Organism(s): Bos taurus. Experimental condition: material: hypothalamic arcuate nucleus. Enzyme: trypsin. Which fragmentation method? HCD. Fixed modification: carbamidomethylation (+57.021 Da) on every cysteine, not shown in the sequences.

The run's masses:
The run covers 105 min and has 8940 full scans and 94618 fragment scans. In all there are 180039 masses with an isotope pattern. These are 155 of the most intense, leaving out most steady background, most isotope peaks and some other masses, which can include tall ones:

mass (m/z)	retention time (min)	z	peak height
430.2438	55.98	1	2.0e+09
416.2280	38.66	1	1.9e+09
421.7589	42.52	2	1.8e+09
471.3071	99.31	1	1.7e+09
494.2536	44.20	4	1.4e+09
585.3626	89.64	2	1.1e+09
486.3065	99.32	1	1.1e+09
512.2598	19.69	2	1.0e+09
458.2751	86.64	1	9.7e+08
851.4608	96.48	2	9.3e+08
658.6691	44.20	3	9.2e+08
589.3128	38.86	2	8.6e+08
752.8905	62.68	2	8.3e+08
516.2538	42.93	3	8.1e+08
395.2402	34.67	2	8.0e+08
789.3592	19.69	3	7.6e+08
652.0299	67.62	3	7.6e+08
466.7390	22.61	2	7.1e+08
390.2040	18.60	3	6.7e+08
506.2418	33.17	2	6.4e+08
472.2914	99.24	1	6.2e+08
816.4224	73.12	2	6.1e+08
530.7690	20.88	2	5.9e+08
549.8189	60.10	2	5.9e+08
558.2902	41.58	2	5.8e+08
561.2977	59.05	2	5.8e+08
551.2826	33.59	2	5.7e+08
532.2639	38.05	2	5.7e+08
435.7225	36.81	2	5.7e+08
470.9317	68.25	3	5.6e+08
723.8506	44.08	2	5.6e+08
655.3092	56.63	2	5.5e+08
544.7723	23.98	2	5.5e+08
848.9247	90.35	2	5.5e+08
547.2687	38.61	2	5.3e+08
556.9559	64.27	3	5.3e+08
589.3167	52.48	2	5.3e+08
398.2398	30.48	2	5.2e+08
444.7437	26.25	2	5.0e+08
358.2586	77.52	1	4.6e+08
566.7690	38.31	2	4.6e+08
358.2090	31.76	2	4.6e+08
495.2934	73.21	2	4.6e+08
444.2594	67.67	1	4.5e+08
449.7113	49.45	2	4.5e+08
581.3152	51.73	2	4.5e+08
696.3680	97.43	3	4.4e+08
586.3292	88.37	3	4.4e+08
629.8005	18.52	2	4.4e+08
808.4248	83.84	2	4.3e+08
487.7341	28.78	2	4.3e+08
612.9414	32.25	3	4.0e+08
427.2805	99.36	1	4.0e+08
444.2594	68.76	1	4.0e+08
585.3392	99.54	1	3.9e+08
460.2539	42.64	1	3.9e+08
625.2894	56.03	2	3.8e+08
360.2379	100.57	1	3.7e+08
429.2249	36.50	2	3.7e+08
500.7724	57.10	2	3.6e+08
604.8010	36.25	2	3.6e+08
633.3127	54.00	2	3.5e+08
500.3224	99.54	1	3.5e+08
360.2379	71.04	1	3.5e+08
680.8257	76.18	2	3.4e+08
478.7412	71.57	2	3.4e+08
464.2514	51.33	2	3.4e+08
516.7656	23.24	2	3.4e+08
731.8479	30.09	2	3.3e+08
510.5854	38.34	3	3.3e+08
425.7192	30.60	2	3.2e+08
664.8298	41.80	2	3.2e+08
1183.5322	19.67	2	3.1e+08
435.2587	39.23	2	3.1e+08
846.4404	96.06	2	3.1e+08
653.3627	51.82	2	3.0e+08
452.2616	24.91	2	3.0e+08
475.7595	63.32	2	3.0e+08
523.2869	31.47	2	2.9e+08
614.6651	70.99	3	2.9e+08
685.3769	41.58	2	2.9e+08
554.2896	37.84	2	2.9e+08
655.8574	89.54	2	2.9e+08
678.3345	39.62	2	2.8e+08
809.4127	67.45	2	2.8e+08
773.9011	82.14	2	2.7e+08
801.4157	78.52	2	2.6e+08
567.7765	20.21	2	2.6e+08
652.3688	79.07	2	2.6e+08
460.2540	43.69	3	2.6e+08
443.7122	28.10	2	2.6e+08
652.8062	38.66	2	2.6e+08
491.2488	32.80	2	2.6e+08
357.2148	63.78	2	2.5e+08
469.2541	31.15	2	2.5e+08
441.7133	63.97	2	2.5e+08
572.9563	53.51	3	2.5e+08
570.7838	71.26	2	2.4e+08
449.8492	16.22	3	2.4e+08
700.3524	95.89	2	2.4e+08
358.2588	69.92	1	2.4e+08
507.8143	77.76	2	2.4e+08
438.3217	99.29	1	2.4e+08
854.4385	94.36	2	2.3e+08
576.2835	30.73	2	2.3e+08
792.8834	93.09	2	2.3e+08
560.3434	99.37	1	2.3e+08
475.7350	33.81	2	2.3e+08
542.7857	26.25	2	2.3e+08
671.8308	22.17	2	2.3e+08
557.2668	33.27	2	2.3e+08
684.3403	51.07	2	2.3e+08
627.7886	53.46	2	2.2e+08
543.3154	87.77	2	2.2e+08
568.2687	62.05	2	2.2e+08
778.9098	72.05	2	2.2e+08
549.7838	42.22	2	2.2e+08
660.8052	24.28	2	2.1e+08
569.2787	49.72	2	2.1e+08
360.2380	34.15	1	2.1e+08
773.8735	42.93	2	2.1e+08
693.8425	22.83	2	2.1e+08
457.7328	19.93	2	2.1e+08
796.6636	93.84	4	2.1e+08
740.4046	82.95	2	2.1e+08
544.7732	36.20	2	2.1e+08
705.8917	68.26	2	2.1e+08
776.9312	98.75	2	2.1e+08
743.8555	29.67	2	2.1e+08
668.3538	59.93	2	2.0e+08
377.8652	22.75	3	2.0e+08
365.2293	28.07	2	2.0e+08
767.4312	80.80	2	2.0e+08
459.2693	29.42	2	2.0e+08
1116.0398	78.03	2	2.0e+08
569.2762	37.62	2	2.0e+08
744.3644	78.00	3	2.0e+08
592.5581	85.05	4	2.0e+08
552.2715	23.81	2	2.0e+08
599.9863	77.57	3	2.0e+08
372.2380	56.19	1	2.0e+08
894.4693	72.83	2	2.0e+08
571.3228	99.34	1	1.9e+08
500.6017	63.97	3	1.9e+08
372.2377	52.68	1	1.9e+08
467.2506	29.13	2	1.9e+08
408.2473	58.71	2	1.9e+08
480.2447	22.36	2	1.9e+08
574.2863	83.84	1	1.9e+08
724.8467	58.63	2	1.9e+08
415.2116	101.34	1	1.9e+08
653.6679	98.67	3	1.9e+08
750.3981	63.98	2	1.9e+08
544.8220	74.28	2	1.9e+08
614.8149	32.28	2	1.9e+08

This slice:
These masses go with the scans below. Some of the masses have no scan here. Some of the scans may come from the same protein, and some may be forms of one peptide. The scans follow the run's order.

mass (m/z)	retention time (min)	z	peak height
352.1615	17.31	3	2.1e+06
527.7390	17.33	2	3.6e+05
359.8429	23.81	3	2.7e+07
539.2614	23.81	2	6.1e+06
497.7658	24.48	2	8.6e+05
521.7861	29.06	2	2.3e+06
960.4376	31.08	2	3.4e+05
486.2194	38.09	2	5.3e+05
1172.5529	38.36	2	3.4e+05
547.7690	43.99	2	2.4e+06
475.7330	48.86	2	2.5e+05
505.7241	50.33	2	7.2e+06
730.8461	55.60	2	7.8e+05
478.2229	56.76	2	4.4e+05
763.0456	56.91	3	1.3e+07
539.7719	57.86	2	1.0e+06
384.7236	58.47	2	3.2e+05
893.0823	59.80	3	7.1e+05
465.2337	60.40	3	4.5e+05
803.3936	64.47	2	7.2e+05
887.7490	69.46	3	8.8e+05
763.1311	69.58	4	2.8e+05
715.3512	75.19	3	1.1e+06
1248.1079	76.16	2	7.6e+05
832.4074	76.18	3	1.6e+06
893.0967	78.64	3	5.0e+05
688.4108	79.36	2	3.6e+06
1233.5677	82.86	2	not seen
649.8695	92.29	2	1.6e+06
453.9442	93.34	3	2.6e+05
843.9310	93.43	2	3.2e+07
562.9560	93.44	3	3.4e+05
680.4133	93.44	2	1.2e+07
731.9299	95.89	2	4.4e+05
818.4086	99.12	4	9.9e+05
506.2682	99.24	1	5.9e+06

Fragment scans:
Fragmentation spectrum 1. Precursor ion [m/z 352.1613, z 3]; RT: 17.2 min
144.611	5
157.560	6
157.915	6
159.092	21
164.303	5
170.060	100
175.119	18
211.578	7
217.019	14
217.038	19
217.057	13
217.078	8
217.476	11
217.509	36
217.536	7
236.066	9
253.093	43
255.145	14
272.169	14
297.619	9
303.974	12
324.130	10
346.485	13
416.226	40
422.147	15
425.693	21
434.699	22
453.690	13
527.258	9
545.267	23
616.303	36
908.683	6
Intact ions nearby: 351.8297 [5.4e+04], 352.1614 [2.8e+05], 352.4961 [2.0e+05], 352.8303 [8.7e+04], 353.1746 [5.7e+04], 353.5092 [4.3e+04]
Top hit: WDHAEGSPR, 0.99
Source protein: Collagen alpha-1(XII) chain (COL12A1, F1N401)
Annotated peaks: W immonium 159.092; y1 175.119; y2-NH3 255.145; y2 272.169; internal DHA 324.130; prec-NH3+++ 346.485; y4 416.226; y8-H2O++ 425.693; y8++ 434.699; y5-H2O 527.258; y5 545.267; y6 616.303

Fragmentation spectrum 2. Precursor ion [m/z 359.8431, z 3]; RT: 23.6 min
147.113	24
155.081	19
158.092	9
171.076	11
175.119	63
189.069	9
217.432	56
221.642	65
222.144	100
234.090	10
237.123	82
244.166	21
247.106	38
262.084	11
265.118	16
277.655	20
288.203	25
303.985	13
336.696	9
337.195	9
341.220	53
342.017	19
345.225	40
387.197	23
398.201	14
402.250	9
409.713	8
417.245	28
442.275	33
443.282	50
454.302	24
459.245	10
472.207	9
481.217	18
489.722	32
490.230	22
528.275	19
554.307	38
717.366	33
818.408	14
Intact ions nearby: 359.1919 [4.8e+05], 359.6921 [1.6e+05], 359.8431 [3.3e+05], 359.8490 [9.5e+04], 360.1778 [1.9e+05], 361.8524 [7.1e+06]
Top hit: VCTYHELR, 0.99
Source protein: Lutropin subunit beta (LHB, P04651)
Annotated peaks: y1-NH3 158.092; y1 175.119; y4++ 277.655; y2 288.203; y6++ 409.713; y3 417.245; y7-NH3++ 481.217; y7++ 489.722; y4 554.307; y5 717.366; y6 818.408

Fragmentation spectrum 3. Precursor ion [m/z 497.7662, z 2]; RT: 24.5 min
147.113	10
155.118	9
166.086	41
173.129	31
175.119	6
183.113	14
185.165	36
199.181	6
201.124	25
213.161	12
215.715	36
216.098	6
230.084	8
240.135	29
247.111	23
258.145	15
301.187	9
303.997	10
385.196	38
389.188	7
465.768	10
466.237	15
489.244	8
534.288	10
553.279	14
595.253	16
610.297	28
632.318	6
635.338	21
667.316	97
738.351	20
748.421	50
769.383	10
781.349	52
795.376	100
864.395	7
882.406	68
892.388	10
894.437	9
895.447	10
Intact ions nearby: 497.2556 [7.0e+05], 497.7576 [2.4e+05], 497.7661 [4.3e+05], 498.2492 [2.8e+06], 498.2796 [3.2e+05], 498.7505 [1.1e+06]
Top hit: VM(ox)LTTAGGTK, 0.90
Source protein: Unconventional myosin-VI (MYO6, E1BPK6)
Annotated peaks: y1 147.113; b2-CH4SO 183.113; b2 247.111; prec-CH4SO++ 465.768; y6 534.288; y7 635.338; y8 748.421
Another precursor seems to contribute: LSGAGGSGSFR, charge 2, m/z 498.25; its peaks: y1 175.119; b2 201.124; b3 258.145; y6 610.297; y7 667.316; y8 738.351; y9 795.376; y10 882.406

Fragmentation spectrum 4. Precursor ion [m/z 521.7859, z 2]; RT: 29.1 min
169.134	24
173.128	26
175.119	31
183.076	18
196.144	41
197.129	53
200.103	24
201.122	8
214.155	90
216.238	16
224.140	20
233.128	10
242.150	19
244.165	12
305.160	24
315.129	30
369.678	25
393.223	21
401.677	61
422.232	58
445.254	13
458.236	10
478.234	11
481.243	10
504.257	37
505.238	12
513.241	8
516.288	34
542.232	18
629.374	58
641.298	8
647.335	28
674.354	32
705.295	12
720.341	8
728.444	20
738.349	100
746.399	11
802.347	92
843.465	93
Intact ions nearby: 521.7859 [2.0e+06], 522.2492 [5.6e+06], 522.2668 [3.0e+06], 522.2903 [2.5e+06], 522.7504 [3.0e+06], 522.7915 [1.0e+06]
Top hit: AQDVLAAQAR, 0.99
Source protein: Laminin subunit beta-2 (LAMB2, E1BDK6)
Annotated peaks: y1 175.119; b2-NH3 183.076; b2 200.103; b3 315.129; y8++ 422.232; y4 445.254; y5 516.288; y6 629.374; y7 728.444; y8 843.465

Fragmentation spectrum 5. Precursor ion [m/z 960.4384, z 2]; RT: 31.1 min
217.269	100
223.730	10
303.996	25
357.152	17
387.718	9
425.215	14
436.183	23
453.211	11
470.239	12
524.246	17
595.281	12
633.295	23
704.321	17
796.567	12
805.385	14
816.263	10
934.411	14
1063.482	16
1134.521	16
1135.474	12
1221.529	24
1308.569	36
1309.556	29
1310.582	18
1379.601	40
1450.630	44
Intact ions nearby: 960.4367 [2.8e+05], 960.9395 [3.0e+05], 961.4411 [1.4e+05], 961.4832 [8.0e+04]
Top hit: AGNNLAASSAEETAGSAQDR, 0.99
Source protein: Laminin subunit beta-2 (LAMB2, E1BDK6)
Annotated peaks: b4 357.152; b5-NH3 453.211; b5 470.239; b6-NH3 524.246; b7-NH3 595.281; y6 633.295; y7 704.321; y8 805.385; y9 934.411; y10 1063.482; y11 1134.521; y12 1221.529; y13 1308.569; y14 1379.601; y15 1450.630

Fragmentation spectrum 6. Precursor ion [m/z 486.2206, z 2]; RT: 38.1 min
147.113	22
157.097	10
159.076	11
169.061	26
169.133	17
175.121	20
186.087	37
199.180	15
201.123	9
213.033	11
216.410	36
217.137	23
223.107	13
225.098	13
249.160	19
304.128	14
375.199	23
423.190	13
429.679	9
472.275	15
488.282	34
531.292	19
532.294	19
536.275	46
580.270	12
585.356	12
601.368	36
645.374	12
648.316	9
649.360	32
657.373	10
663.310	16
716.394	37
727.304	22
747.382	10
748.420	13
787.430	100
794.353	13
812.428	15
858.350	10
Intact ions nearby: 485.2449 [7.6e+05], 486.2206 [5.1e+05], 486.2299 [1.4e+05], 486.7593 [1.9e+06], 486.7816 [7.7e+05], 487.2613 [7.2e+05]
Top hit: IMM(ox)EFER, 0.90
Source protein: Charged multivesicular body protein 2A (CHMP2A, Q3T0U5)
Annotated peaks: y1 175.121; a2 217.137; y6++ 429.679; y4 580.270; y5-CH4SO 663.310; y5 727.304; y6-CH4SO 794.353; y6 858.350

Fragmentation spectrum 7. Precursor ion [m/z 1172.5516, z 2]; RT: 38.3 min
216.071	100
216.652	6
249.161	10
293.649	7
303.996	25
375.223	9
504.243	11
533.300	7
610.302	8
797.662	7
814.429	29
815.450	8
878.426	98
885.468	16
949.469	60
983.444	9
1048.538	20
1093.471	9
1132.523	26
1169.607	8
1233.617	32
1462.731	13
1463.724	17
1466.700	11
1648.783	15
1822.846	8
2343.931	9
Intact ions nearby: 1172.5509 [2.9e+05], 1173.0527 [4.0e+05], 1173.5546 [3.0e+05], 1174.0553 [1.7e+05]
Top hit: YLSSASSGETQGGAVAPM(ox)TGTVEK, 0.90
Source protein: Methylcrotonoyl-CoA carboxylase subunit alpha, mitochondrial (MCCC1, E1BGC1)
Annotated peaks: a2 249.161; y3 375.223; b5-H2O 504.243; y5 533.300; y8-CH4SO 814.429; y8 878.426; y9-CH4SO 885.468; y9 949.469; b10 983.444; y10 1048.538; b11-H2O 1093.471; y13 1233.617; y15 1462.731; y15 M+1 1463.724; b16 1466.700; y17 1648.783; y19 1822.846

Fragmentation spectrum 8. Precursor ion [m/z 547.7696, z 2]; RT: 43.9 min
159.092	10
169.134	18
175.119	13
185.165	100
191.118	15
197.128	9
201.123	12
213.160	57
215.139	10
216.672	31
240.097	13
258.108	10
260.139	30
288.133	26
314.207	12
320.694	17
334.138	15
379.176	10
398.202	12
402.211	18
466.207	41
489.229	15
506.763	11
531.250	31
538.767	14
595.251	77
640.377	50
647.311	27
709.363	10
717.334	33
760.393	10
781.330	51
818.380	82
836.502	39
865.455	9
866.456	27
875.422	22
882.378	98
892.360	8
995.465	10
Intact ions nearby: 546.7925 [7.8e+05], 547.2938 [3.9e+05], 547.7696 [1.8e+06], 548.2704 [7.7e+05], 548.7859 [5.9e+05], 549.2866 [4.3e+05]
Top hit: VLTWESGM(ox)R, 0.99
Source protein: Collagen alpha-1(XII) chain (COL12A1, F1N401)
Annotated peaks: W immonium 159.092; y1 175.119; a2 185.165; internal LT-H2O 197.128; b2 213.160; internal LT 215.139; internal TW-CO 260.139; internal TW 288.133; b3 314.207; y3 379.176; y4-CH4SO 402.211; y4 466.207; y8-H2O++ 489.229; y5-CH4SO 531.250; prec-H2O++ 538.767; y5 595.251; y6-CH4SO 717.334; y6 781.330; y7-CH4SO 818.380; y7 882.378; y8 995.465
Another precursor seems to contribute: FADLSEAANR, charge 2, m/z 547.27; its peaks: b3 334.138; y6 647.311; y7 760.393; y8 875.422

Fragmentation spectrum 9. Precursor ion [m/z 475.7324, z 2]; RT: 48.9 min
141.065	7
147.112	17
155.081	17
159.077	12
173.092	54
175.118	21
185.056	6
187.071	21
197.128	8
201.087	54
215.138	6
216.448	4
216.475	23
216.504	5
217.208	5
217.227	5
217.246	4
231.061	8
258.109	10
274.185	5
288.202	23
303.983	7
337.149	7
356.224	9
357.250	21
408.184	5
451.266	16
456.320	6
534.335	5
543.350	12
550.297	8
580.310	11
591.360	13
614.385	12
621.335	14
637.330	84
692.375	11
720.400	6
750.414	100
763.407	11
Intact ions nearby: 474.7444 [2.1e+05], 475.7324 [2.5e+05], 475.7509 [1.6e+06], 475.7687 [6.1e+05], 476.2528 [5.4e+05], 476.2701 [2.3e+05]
Top hit: DDEGFIVR, 0.90
Source protein: Unconventional myosin-VI (MYO6, E1BPK6)
Annotated peaks: y1 175.118; b2 231.061; y2 274.185; y4 534.335; y5 591.360; y6 720.400

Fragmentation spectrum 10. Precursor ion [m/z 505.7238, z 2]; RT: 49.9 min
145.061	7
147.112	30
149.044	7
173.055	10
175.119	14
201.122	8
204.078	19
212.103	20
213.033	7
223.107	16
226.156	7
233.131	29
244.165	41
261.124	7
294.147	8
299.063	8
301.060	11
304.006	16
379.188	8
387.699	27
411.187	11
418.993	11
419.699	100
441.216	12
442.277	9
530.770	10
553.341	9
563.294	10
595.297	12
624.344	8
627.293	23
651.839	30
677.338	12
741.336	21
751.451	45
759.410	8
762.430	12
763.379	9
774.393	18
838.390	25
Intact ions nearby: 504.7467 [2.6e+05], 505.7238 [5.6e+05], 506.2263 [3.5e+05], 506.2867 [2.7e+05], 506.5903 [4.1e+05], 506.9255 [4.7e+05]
Top hit: GDPNWFM(ox)K, 0.99
Source protein: Transgelin (TAGLN, Q9TS87)
Annotated peaks: a2 145.061; y1 147.112; b2 173.055; y2 294.147; y6-CH4SO++ 387.699; y6-NH3++ 411.187; y6++ 419.699; y3 441.216; y4-CH4SO 563.294; y4 627.293; y5-CH4SO 677.338; y5 741.336; y6-CH4SO 774.393; y6 838.390

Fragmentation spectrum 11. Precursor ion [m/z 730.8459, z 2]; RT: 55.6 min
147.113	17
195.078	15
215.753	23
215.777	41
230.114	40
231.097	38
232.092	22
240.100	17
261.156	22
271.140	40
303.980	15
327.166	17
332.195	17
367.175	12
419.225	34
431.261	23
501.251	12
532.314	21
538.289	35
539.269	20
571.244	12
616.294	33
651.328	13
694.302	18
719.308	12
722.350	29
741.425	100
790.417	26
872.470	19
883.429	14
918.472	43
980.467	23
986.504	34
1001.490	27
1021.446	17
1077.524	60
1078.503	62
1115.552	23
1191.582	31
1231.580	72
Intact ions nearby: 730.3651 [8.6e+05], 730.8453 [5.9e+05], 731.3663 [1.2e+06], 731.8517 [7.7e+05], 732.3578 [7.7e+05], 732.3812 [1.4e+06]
Top hit: TQPLACDHPPLPD, 0.75 / other, 0.25
Source protein: Lutropin subunit beta (LHB, P04651), if the peptide is right
Annotated peaks: b2 230.114; y2 231.097; b3 327.166; y5 538.289; y11++ 616.294; internal PLACDH 694.302; y9 1021.446; y11 1231.580

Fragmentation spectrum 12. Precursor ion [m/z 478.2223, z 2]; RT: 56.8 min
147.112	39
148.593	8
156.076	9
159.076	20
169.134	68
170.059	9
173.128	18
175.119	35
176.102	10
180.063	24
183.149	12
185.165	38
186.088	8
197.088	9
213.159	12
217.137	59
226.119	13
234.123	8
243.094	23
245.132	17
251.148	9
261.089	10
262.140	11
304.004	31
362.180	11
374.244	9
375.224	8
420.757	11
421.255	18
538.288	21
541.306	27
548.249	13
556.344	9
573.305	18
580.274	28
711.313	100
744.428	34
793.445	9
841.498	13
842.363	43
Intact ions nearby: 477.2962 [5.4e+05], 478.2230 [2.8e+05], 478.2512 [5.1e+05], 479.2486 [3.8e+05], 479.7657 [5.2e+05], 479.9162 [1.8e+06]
Against scan 6, the neutral mass is about 16.00 Da lighter. Recurring here: scan 6's y1 and y4. Moved by the same mass: that scan's y5 to 711.313, y6 to 842.363.
Top hit: IMMEFER, 0.95
Source protein: Charged multivesicular body protein 2A (CHMP2A, Q3T0U5)
Annotated peaks: y1 175.119; a2 217.137; b2 245.132; y4 580.274; y5 711.313; y6 842.363

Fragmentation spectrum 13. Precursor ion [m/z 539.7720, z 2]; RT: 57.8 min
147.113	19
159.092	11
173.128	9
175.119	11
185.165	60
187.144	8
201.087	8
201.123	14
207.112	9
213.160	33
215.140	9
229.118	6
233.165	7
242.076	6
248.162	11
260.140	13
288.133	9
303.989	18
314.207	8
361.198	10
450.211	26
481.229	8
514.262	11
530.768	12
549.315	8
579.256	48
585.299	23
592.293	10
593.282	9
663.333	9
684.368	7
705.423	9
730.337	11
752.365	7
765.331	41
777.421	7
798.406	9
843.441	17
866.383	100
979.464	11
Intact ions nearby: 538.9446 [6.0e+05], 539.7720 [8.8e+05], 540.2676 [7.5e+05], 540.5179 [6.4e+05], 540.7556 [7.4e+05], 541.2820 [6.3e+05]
Compared with scan 8, this peptide measures about 16.00 Da lighter. Recurring here: scan 8's b2, b3 and y1. Moved by the same mass: scan 8's y4 to 450.211, y5 to 579.256, y6 to 765.331, y7 to 866.383, y8 to 979.464.
Top hit: VLTWESGMR, 0.99
Source protein: Collagen alpha-1(XII) chain (COL12A1, F1N401)
Annotated peaks: W immonium 159.092; y1 175.119; a2 185.165; internal LT-CO 187.144; b2 213.160; internal LT 215.140; internal TW-CO 260.140; internal TW 288.133; b3 314.207; y4 450.211; y8-H2O++ 481.229; prec-H2O++ 530.768; y5 579.256; y6 765.331; y7 866.383; y8 979.464

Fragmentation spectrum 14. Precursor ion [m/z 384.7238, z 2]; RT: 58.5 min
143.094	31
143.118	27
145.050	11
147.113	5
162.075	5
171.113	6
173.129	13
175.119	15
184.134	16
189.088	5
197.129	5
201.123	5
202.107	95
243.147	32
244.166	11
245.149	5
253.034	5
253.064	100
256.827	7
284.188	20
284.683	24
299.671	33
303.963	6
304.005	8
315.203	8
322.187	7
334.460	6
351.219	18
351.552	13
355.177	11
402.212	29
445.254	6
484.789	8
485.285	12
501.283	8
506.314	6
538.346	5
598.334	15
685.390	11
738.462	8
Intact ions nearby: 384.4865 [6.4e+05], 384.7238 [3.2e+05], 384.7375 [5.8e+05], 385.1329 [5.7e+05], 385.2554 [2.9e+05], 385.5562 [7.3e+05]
Top hit: GLPWAPK, 0.99
Source protein: Striatin-interacting protein 1 (STRIP1, Q0P5J8)
Annotated peaks: a2 143.118; y1 147.113; b2 171.113; y2 244.166; y5++ 299.671; y3 315.203; y4 501.283; y5 598.334

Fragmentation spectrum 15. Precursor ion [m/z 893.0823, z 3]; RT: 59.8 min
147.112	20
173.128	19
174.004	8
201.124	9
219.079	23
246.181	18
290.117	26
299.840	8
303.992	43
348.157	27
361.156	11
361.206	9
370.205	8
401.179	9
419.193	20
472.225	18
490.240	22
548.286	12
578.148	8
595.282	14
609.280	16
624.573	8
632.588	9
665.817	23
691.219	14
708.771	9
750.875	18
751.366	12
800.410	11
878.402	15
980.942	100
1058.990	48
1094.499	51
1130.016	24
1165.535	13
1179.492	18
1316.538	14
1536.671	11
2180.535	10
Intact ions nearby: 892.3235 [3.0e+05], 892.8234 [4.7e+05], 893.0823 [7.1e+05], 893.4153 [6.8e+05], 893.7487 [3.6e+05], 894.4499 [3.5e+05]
Top hit: SIM(ox)AAAGVPVVEGYHGEDQSDQCLK, 0.90
Source protein: Methylcrotonoyl-CoA carboxylase subunit alpha, mitochondrial (MCCC1, E1BGC1)
Annotated peaks: y1 147.112; a2 173.128; b2 201.124; internal M(ox)A 219.079; internal M(ox)AA 290.117; b3 348.157; internal M(ox)AAA 361.156; b4-H2O 401.179; b4 419.193; b5-H2O 472.225; y4 548.286; y7 878.402; y17++ 980.942; y19++ 1058.990; y20++ 1094.499; y21++ 1130.016; y22++ 1165.535; y10 1179.492; y11 1316.538

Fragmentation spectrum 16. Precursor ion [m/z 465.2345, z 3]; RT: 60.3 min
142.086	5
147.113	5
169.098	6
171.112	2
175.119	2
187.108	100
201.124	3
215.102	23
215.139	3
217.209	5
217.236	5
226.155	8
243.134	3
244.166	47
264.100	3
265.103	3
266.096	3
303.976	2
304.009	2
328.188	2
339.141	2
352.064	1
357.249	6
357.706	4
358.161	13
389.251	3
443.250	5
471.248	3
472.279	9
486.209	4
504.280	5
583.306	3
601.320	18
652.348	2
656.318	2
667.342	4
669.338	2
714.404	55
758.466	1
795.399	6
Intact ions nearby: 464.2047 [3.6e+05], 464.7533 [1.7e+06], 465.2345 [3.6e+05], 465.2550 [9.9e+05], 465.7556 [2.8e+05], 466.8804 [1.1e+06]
Top hit: HSNFLGAYDTIR, 0.90
Source protein: Laminin subunit beta-2 (LAMB2, E1BDK6)
Annotated peaks: y1 175.119; b3 339.141; y3 389.251; b4 486.209; y4 504.280; b6 656.318; y5 667.342; y7 795.399
Another precursor seems to contribute: DVLEDIPK, charge 2, m/z 464.75; its peaks: y1 147.113; b2 215.102; y2 244.166; b3 328.188; y3 357.249; y4 472.279; y5 601.320; y6 714.404

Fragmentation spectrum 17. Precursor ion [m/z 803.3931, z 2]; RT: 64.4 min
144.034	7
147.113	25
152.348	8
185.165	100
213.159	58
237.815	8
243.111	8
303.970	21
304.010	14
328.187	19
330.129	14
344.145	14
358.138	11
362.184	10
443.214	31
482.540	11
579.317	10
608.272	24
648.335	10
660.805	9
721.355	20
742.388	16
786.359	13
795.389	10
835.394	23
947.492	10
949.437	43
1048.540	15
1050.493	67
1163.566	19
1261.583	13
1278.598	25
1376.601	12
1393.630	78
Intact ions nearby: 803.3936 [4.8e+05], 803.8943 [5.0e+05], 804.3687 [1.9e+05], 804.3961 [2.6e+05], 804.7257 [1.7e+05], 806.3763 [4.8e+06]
Top hit: IVDDLTNNLCN(deam)SVK, 0.95
Source protein: Collagen alpha-1(XII) chain (COL12A1, F1N401)
Annotated peaks: y1 147.113; a2 185.165; b2 213.159; b3 328.187; internal VDD 330.129; internal DDL 344.145; b4 443.214; y5 608.272; y6 721.355; y7 835.394; y8 949.437; y9 1050.493; y10 1163.566; y11-NH3 1261.583; y11 1278.598; y12-NH3 1376.601; y12 1393.630

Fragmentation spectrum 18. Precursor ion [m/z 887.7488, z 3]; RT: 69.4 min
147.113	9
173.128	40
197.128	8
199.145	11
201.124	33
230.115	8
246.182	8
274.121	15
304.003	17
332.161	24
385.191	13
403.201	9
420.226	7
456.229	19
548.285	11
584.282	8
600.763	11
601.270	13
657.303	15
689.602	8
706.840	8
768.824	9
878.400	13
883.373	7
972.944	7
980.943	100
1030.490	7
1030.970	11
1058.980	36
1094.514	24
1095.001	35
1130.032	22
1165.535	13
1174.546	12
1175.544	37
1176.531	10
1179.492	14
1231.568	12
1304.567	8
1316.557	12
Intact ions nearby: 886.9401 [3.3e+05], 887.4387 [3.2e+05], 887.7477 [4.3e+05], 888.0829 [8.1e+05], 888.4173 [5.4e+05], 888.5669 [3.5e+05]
Against scan 15, this peptide measures about 16.00 Da lighter. Recurring here: scan 15's y7, y10, y11, y17++, y19++, y20++, y21++ and y22++. Moved by the same mass: that scan's b3 to 332.161, b4 to 403.201.
Top hit: SIMAAAGVPVVEGYHGEDQSDQCLK, 0.99
Source protein: Methylcrotonoyl-CoA carboxylase subunit alpha, mitochondrial (MCCC1, E1BGC1)
Annotated peaks: y1 147.113; a2 173.128; internal VP 197.128; internal VV 199.145; b2 201.124; internal CL 274.121; b3 332.161; b4-H2O 385.191; b4 403.201; y3 420.226; b5-H2O 456.229; y4 548.285; b7-H2O 584.282; y13++ 768.824; y7 878.400; y17++ 980.943; y18++ 1030.490; y19++ 1058.980; y20++ 1094.514; y21++ 1130.032; y22++ 1165.535; y10 1179.492; y11 1316.557

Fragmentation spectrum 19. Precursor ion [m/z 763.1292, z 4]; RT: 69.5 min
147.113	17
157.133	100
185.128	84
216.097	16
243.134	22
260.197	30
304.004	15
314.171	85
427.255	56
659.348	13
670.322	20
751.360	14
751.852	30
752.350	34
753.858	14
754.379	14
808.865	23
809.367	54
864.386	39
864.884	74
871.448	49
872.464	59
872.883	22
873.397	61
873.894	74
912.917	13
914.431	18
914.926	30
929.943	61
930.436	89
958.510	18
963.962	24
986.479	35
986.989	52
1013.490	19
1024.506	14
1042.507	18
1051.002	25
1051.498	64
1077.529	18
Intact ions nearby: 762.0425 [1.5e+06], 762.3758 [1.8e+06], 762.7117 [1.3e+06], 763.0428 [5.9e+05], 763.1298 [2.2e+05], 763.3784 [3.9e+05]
Top hit: AQGAAQGAIQGAVVDTQDTEQTLHQVQER, 0.60 / other, 0.40
Source protein: Laminin subunit beta-2 (LAMB2, E1BDK6), if the peptide is right
Annotated peaks: y5 659.348; b9-NH3 751.360; y15++ 914.431; y15++ M+1 914.926; y16++ 963.962; y17++ 1013.490; b12 1024.506; y19++ 1077.529

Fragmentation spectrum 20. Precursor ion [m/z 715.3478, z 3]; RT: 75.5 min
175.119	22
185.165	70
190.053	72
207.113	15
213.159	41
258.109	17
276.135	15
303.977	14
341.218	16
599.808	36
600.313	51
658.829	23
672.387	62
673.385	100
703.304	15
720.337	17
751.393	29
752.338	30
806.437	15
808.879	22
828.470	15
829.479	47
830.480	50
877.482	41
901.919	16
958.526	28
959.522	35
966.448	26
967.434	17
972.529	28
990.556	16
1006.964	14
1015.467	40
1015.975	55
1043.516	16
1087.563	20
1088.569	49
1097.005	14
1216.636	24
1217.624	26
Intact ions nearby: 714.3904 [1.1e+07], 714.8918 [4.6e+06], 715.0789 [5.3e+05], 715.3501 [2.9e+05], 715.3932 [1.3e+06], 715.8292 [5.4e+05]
Top hit: LVEWIVM(ox)Q(deam)CGPDVGRPDR, 0.65 / LVEWIVMQ(deam)CGP(ox)DVGRPDR, 0.05 / LVEWIVMQ(deam)CGPDVGRP(ox)DR, 0.05 / other, 0.25
The doubt is over which residue is modified.
Source protein: Transgelin (TAGLN, Q9TS87), if the peptide is right
Annotated peaks, taking the likeliest candidate: y1 175.119; a2 185.165; b2 213.159; y13-CH4SO++ 720.337; y13++ 752.338; y14++ 808.879; y15++ 901.919; y16++ 966.448; y17-H2O++ 1006.964; y17++ 1015.975

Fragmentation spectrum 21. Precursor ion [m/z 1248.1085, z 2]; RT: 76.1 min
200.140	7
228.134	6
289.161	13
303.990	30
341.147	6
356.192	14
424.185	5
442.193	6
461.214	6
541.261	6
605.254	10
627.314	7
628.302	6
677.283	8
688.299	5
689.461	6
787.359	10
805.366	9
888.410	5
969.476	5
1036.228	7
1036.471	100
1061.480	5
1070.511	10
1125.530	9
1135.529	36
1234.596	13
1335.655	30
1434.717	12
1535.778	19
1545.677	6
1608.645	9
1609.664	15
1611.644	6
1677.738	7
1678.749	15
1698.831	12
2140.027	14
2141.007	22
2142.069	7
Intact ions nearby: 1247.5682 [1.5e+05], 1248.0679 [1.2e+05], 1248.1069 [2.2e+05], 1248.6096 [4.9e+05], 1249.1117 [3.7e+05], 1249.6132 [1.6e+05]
Top hit: NLQPDTQYTVTVVPVYSEGDGGR, 0.99
Source protein: Collagen alpha-1(XII) chain (COL12A1, F1N401)
Annotated peaks: a2 200.140; b2 228.134; y3 289.161; internal QPD 341.147; b3 356.192; internal QPDT 442.193; y5 461.214; internal PDTQY 605.254; y7 677.283; y10 1036.471; b9 1061.480; y20++ 1070.511; y21-H2O++ 1125.530; y11 1135.529; y12 1234.596; y13 1335.655; y14 1434.717; y15 1535.778; y16 1698.831; y20 2140.027

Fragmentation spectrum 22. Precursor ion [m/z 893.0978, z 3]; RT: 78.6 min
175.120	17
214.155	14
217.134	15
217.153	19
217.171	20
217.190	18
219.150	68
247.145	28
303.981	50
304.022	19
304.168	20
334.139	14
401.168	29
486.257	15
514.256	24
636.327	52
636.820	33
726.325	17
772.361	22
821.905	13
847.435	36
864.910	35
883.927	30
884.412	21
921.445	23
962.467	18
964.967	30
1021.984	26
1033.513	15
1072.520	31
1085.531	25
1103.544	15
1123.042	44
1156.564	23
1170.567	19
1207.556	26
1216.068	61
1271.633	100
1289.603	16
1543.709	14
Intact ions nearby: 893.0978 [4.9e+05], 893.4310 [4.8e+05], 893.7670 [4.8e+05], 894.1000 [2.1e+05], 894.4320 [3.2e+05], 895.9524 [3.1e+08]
Top hit: VFGETTNSLSVAWDHADGPVQQYR, 0.99
Source protein: Collagen alpha-1(XII) chain (COL12A1, F1N401)
Annotated peaks: y1 175.120; a2 219.150; b2 247.145; b3 304.168; internal FGE 334.139; y7 847.435; y15++ 864.910; y16++ 921.445; y8 962.467; y17++ 964.967; y18++ 1021.984; y9 1033.513; y19++ 1072.520; y20++ 1123.042; y10 1170.567; y22-NH3++ 1207.556; y22++ 1216.068; y23++ 1289.603

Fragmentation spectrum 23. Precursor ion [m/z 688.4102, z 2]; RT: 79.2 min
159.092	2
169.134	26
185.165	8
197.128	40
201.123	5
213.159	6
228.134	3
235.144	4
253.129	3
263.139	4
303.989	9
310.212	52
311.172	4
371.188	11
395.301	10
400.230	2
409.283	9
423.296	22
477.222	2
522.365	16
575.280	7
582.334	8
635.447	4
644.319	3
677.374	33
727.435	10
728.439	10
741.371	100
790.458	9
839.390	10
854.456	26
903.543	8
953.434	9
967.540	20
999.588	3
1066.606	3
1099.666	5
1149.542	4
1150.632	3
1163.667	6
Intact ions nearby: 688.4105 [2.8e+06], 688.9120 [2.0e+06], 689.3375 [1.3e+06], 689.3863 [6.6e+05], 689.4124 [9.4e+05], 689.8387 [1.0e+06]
Top hit: VLPVILPPM(ox)PQR, 0.99
Source protein: Lutropin subunit beta (LHB, P04651)
Annotated peaks: internal PV-CO 169.134; a2 185.165; internal PV 197.128; b2 213.159; b3 310.212; y6++ 371.188; y3 400.230; b4 409.283; internal LPVI 423.296; b5 522.365; y10++ 582.334; b6 635.447; y5 644.319; y6-CH4SO 677.374; y6 741.371; y7-CH4SO 790.458; y7 854.456; y8-CH4SO 903.543; y8 967.540; y9 1066.606; y10-CH4SO 1099.666; y10 1163.667

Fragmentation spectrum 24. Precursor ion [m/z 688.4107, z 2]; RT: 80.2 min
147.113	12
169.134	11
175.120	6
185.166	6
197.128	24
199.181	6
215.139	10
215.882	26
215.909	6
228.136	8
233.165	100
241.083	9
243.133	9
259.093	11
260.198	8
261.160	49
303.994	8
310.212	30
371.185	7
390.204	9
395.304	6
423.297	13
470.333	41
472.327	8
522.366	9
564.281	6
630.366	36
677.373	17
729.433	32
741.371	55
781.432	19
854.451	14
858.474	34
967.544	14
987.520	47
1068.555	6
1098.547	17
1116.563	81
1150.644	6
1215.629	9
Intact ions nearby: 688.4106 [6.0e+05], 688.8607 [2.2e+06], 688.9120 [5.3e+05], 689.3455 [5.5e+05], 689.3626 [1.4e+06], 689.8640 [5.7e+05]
Same precursor as scan 23. The peaks in common include that scan's b3, b5, y6, y6++, y7 and y8.
Top hit: VLPVILPPM(ox)PQR, 0.90
Source protein: Lutropin subunit beta (LHB, P04651)
Annotated peaks: y1 175.120; a2 185.166; b3 310.212; y6++ 371.185; internal LPVI 423.297; b5 522.366; y11-NH3++ 630.366; y6-CH4SO 677.373; y6 741.371; y7 854.451; y8 967.544

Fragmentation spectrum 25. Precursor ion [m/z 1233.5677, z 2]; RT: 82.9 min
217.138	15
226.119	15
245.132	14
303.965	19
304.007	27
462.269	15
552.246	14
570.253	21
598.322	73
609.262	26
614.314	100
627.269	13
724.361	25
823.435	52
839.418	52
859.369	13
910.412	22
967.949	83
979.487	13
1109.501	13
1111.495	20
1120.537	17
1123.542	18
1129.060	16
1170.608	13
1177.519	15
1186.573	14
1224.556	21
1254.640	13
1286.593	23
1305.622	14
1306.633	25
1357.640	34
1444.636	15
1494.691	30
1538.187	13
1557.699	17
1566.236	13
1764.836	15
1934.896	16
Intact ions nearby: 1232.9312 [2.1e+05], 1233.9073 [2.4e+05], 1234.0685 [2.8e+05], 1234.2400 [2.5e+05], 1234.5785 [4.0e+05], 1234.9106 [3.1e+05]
Top hit: MIATDPDDIHAYNVADFDSLSR, 0.90
Source protein: Collagen alpha-1(XII) chain (COL12A1, F1N401)
Annotated peaks: a2 217.138; b2 245.132; y4 462.269; y6 724.361; y8 910.412; y17++ 967.949; b10 1109.501; y20++ 1111.495; y10 1123.542; prec-H2O++ 1224.556; y11 1286.593; y12 1357.640; y13 1494.691; y17 1934.896

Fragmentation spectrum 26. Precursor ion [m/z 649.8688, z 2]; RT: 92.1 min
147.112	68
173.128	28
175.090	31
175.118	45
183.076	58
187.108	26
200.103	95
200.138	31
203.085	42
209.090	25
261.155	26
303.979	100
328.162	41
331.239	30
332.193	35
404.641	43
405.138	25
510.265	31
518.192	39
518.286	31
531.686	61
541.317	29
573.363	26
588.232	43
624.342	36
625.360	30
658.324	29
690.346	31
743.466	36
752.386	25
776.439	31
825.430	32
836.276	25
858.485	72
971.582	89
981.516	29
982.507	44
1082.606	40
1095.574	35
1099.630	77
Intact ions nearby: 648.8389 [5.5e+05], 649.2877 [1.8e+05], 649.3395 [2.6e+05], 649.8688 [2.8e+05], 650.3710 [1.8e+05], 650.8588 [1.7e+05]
Top hit: AQQLDGLLEALK, 0.99
Source protein: Laminin subunit beta-2 (LAMB2, E1BDK6)
Annotated peaks: y1 147.112; b2-NH3 183.076; b2 200.103; b3 328.162; y3 331.239; y10-H2O++ 541.317; y5 573.363; y7 743.466; y8 858.485; y9 971.582; y10-NH3 1082.606; y10 1099.630

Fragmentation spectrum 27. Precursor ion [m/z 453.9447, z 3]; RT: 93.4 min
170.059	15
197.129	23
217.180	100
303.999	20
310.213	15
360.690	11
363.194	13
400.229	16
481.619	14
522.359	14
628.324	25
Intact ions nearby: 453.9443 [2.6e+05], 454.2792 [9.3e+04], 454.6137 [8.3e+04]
Against scan 23, this peptide measures about 15.99 Da lighter. Recurring here: that scan's b3, b5 and y3. Moved by the same mass, divided by the ion's charge: that scan's y5 to 628.324, y6++ to 363.194.
Top hit: VLPVILPPMPQR, 0.90
Source protein: Lutropin subunit beta (LHB, P04651)
Annotated peaks: b3 310.213; y6++ 363.194; y3 400.229; b5 522.359; y5 628.324

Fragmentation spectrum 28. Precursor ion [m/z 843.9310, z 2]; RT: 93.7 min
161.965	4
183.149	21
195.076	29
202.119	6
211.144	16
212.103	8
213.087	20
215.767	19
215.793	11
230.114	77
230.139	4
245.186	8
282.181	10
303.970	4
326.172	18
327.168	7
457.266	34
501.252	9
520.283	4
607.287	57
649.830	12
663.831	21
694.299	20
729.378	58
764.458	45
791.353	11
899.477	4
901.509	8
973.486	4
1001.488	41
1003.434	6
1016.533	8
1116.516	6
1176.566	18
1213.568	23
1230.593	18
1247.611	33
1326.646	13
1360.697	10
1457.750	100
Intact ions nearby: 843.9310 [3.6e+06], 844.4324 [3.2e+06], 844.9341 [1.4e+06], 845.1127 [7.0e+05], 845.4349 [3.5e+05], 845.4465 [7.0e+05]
Top hit: TQPLACDHPPLPDIL, 0.99
Source protein: Lutropin subunit beta (LHB, P04651)
Annotated peaks: internal PL-CO 183.149; a2 202.119; internal PL 211.144; b2-H2O 212.103; b2-NH3 213.087; b2 230.114; y2 245.186; internal PLA 282.181; internal LPD 326.172; b3 327.168; y4 457.266; b11-NH3++ 607.287; internal PLACDH 694.299; y13++ 729.378; y7 764.458; y8 901.509; b9-NH3 1003.434; y9 1016.533; y10 1176.566; b11-NH3 1213.568; b11 1230.593; y11 1247.611; y12 1360.697; y13 1457.750

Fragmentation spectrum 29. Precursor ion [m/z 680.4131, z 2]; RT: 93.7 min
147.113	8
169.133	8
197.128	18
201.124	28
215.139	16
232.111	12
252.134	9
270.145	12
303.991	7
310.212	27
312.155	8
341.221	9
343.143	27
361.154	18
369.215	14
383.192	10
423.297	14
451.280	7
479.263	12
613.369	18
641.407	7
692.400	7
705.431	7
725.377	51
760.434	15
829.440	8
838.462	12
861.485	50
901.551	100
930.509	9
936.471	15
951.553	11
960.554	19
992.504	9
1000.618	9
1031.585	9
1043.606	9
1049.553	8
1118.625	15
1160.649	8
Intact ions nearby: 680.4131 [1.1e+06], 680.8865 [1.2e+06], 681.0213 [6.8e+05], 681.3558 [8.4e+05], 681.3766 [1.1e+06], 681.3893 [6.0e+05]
Against scan 23, this peptide measures about 15.99 Da lighter. Recurring here: scan 23's b3. Shifted by that mass: scan 23's y6 to 725.377, y7 to 838.462, y8 to 951.553.
Top hit: VLPVILPPMPQR, 0.90
Source protein: Lutropin subunit beta (LHB, P04651)
Annotated peaks: b3 310.212; y6 725.377; y7 838.462; y8 951.553
Another precursor seems to contribute: ELSAVTFPDIIR, charge 2, m/z 680.88; its peaks: y5 613.369; y6 760.434; y7 861.485; y8 960.554; y9 1031.585; y10 1118.625

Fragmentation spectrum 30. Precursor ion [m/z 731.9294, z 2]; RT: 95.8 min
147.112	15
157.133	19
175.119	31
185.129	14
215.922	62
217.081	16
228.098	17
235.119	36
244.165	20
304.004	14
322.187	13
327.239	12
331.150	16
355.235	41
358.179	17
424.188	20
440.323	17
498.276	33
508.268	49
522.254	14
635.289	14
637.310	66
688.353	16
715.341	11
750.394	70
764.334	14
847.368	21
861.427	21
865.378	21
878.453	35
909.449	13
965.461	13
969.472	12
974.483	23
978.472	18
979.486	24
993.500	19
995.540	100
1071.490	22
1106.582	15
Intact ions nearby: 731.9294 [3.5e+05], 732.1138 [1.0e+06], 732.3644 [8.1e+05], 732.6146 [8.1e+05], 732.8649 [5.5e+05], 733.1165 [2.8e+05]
Top hit: AILGLPPLPEDSIK, 0.90
Source protein: Striatin-interacting protein 1 (STRIP1, Q0P5J8)
Annotated peaks: y1 147.112; a2 157.133; b2 185.129; a4 327.239; b4 355.235; y9++ 498.276; y6 688.353; y9 995.540
Another precursor seems to contribute: HPNGTQETILLNHTFNETQIEWFR, charge 4, m/z 732.11; its peaks: y1 175.119; b2 235.119; y2 322.187; y3 508.268; b6 635.289; y4 637.310; y5 750.394; b7 764.334; b8 865.378; y6 878.453

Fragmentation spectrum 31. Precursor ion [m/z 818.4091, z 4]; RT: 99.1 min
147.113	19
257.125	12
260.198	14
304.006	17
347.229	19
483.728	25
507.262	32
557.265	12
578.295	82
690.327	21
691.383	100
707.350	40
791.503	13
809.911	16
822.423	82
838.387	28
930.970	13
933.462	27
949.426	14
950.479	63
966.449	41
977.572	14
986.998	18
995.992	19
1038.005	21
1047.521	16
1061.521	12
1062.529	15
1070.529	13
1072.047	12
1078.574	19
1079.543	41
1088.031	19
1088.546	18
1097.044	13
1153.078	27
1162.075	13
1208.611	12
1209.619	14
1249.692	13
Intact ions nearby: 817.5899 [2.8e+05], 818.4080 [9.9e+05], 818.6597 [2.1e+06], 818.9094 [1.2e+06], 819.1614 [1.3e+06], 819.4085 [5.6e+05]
Top hit: QLHEQAMQFGQLLTHLDTTQQMIACSLK, 0.99
Source protein: Dynactin subunit 2 (DCTN2, Q3ZCF0)
Annotated peaks: y1 147.113; internal QQ 257.125; y2 260.198; y3 347.229; b8++ 483.728; y4 507.262; b9++ 557.265; y5 578.295; b6-NH3 690.327; y6 691.383; b6 707.350; y7 822.423; b7 838.387; y8-NH3 933.462; b8-NH3 949.426; y8 950.479; b8 966.449; b17++ 995.992; b18-NH3++ 1038.005; y9-NH3 1061.521; y9-NH3 M+1 1062.529; y19++ 1079.543; b19-H2O++ 1088.031; b19-NH3++ 1088.546; b19++ 1097.044; y20++ 1153.078; y21-NH3++ 1208.611

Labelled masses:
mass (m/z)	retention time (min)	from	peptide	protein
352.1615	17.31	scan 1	WDHAEGSPR	COL12A1
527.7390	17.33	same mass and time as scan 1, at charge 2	WDHAEGSPR	COL12A1
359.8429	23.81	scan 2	VCTYHELR	LHB
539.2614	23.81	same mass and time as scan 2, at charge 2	VCTYHELR	LHB
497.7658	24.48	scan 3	VM(ox)LTTAGGTK	MYO6
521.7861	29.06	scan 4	AQDVLAAQAR	LAMB2
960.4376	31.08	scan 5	AGNNLAASSAEETAGSAQDR	LAMB2
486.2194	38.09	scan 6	IMM(ox)EFER	CHMP2A
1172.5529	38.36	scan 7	YLSSASSGETQGGAVAPM(ox)TGTVEK	MCCC1
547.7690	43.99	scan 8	VLTWESGM(ox)R	COL12A1
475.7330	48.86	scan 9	DDEGFIVR	MYO6
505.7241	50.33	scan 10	GDPNWFM(ox)K	TAGLN
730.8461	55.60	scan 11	TQPLACDHPPLPD (uncertain)	LHB, if the peptide is right
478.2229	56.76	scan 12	IMMEFER	CHMP2A
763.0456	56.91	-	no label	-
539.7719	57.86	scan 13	VLTWESGMR	COL12A1
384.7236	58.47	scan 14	GLPWAPK	STRIP1
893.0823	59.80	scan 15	SIM(ox)AAAGVPVVEGYHGEDQSDQCLK	MCCC1
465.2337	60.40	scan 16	HSNFLGAYDTIR	LAMB2
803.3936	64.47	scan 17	IVDDLTNNLCN(deam)SVK	COL12A1
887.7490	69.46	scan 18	SIMAAAGVPVVEGYHGEDQSDQCLK	MCCC1
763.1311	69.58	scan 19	AQGAAQGAIQGAVVDTQDTEQTLHQVQER (uncertain)	LAMB2, if the peptide is right
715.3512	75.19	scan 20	LVEWIVM(ox)Q(deam)CGPDVGRPDR (uncertain)	TAGLN, if the peptide is right
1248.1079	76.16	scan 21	NLQPDTQYTVTVVPVYSEGDGGR	COL12A1
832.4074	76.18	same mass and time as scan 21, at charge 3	NLQPDTQYTVTVVPVYSEGDGGR	COL12A1
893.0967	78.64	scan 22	VFGETTNSLSVAWDHADGPVQQYR	COL12A1
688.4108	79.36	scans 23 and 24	VLPVILPPM(ox)PQR	LHB
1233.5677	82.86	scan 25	MIATDPDDIHAYNVADFDSLSR	COL12A1
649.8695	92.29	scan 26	AQQLDGLLEALK	LAMB2
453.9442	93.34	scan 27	VLPVILPPMPQR	LHB
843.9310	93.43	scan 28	TQPLACDHPPLPDIL	LHB
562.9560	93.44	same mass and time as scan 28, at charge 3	TQPLACDHPPLPDIL	LHB
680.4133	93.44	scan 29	VLPVILPPMPQR	LHB
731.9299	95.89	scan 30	AILGLPPLPEDSIK	STRIP1
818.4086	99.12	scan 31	QLHEQAMQFGQLLTHLDTTQQMIACSLK	DCTN2
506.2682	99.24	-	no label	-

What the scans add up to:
- Scans 1, 8, 13, 17, 21, 22 and 25: 6 peptides of Collagen alpha-1(XII) chain (COL12A1, F1N401). These scans cover residues 1345-1380, 1866-1874, 1904-1926, 2035-2058 and 2416-2424 of its 3065 residues.
- Scans 2, 23, 24, 27, 28 and 29: 3 peptides of Lutropin subunit beta (LHB, P04651). These scans cover residues 64-83 and 125-139 of its 141 residues. Scan 11 may belong here too.
- Scans 3 and 9: 2 peptides of Unconventional myosin-VI (MYO6, E1BPK6). These scans cover residues 394-403 and 573-580 of its 1295 residues.
- Scans 4, 5, 16 and 26: 4 peptides of Laminin subunit beta-2 (LAMB2, E1BDK6). These scans cover residues 1327-1338, 1664-1675, 1679-1698 and 1725-1734 of its 1802 residues. Scan 19 may belong here too.
- Scans 7, 15 and 18: 2 peptides of Methylcrotonoyl-CoA carboxylase subunit alpha, mitochondrial (MCCC1, E1BGC1). These scans cover residues 192-216 and 660-683 of its 749 residues.
- Scans 14 and 30: 2 peptides of Striatin-interacting protein 1 (STRIP1, Q0P5J8). These scans cover residues 313-326 and 421-427 of its 837 residues.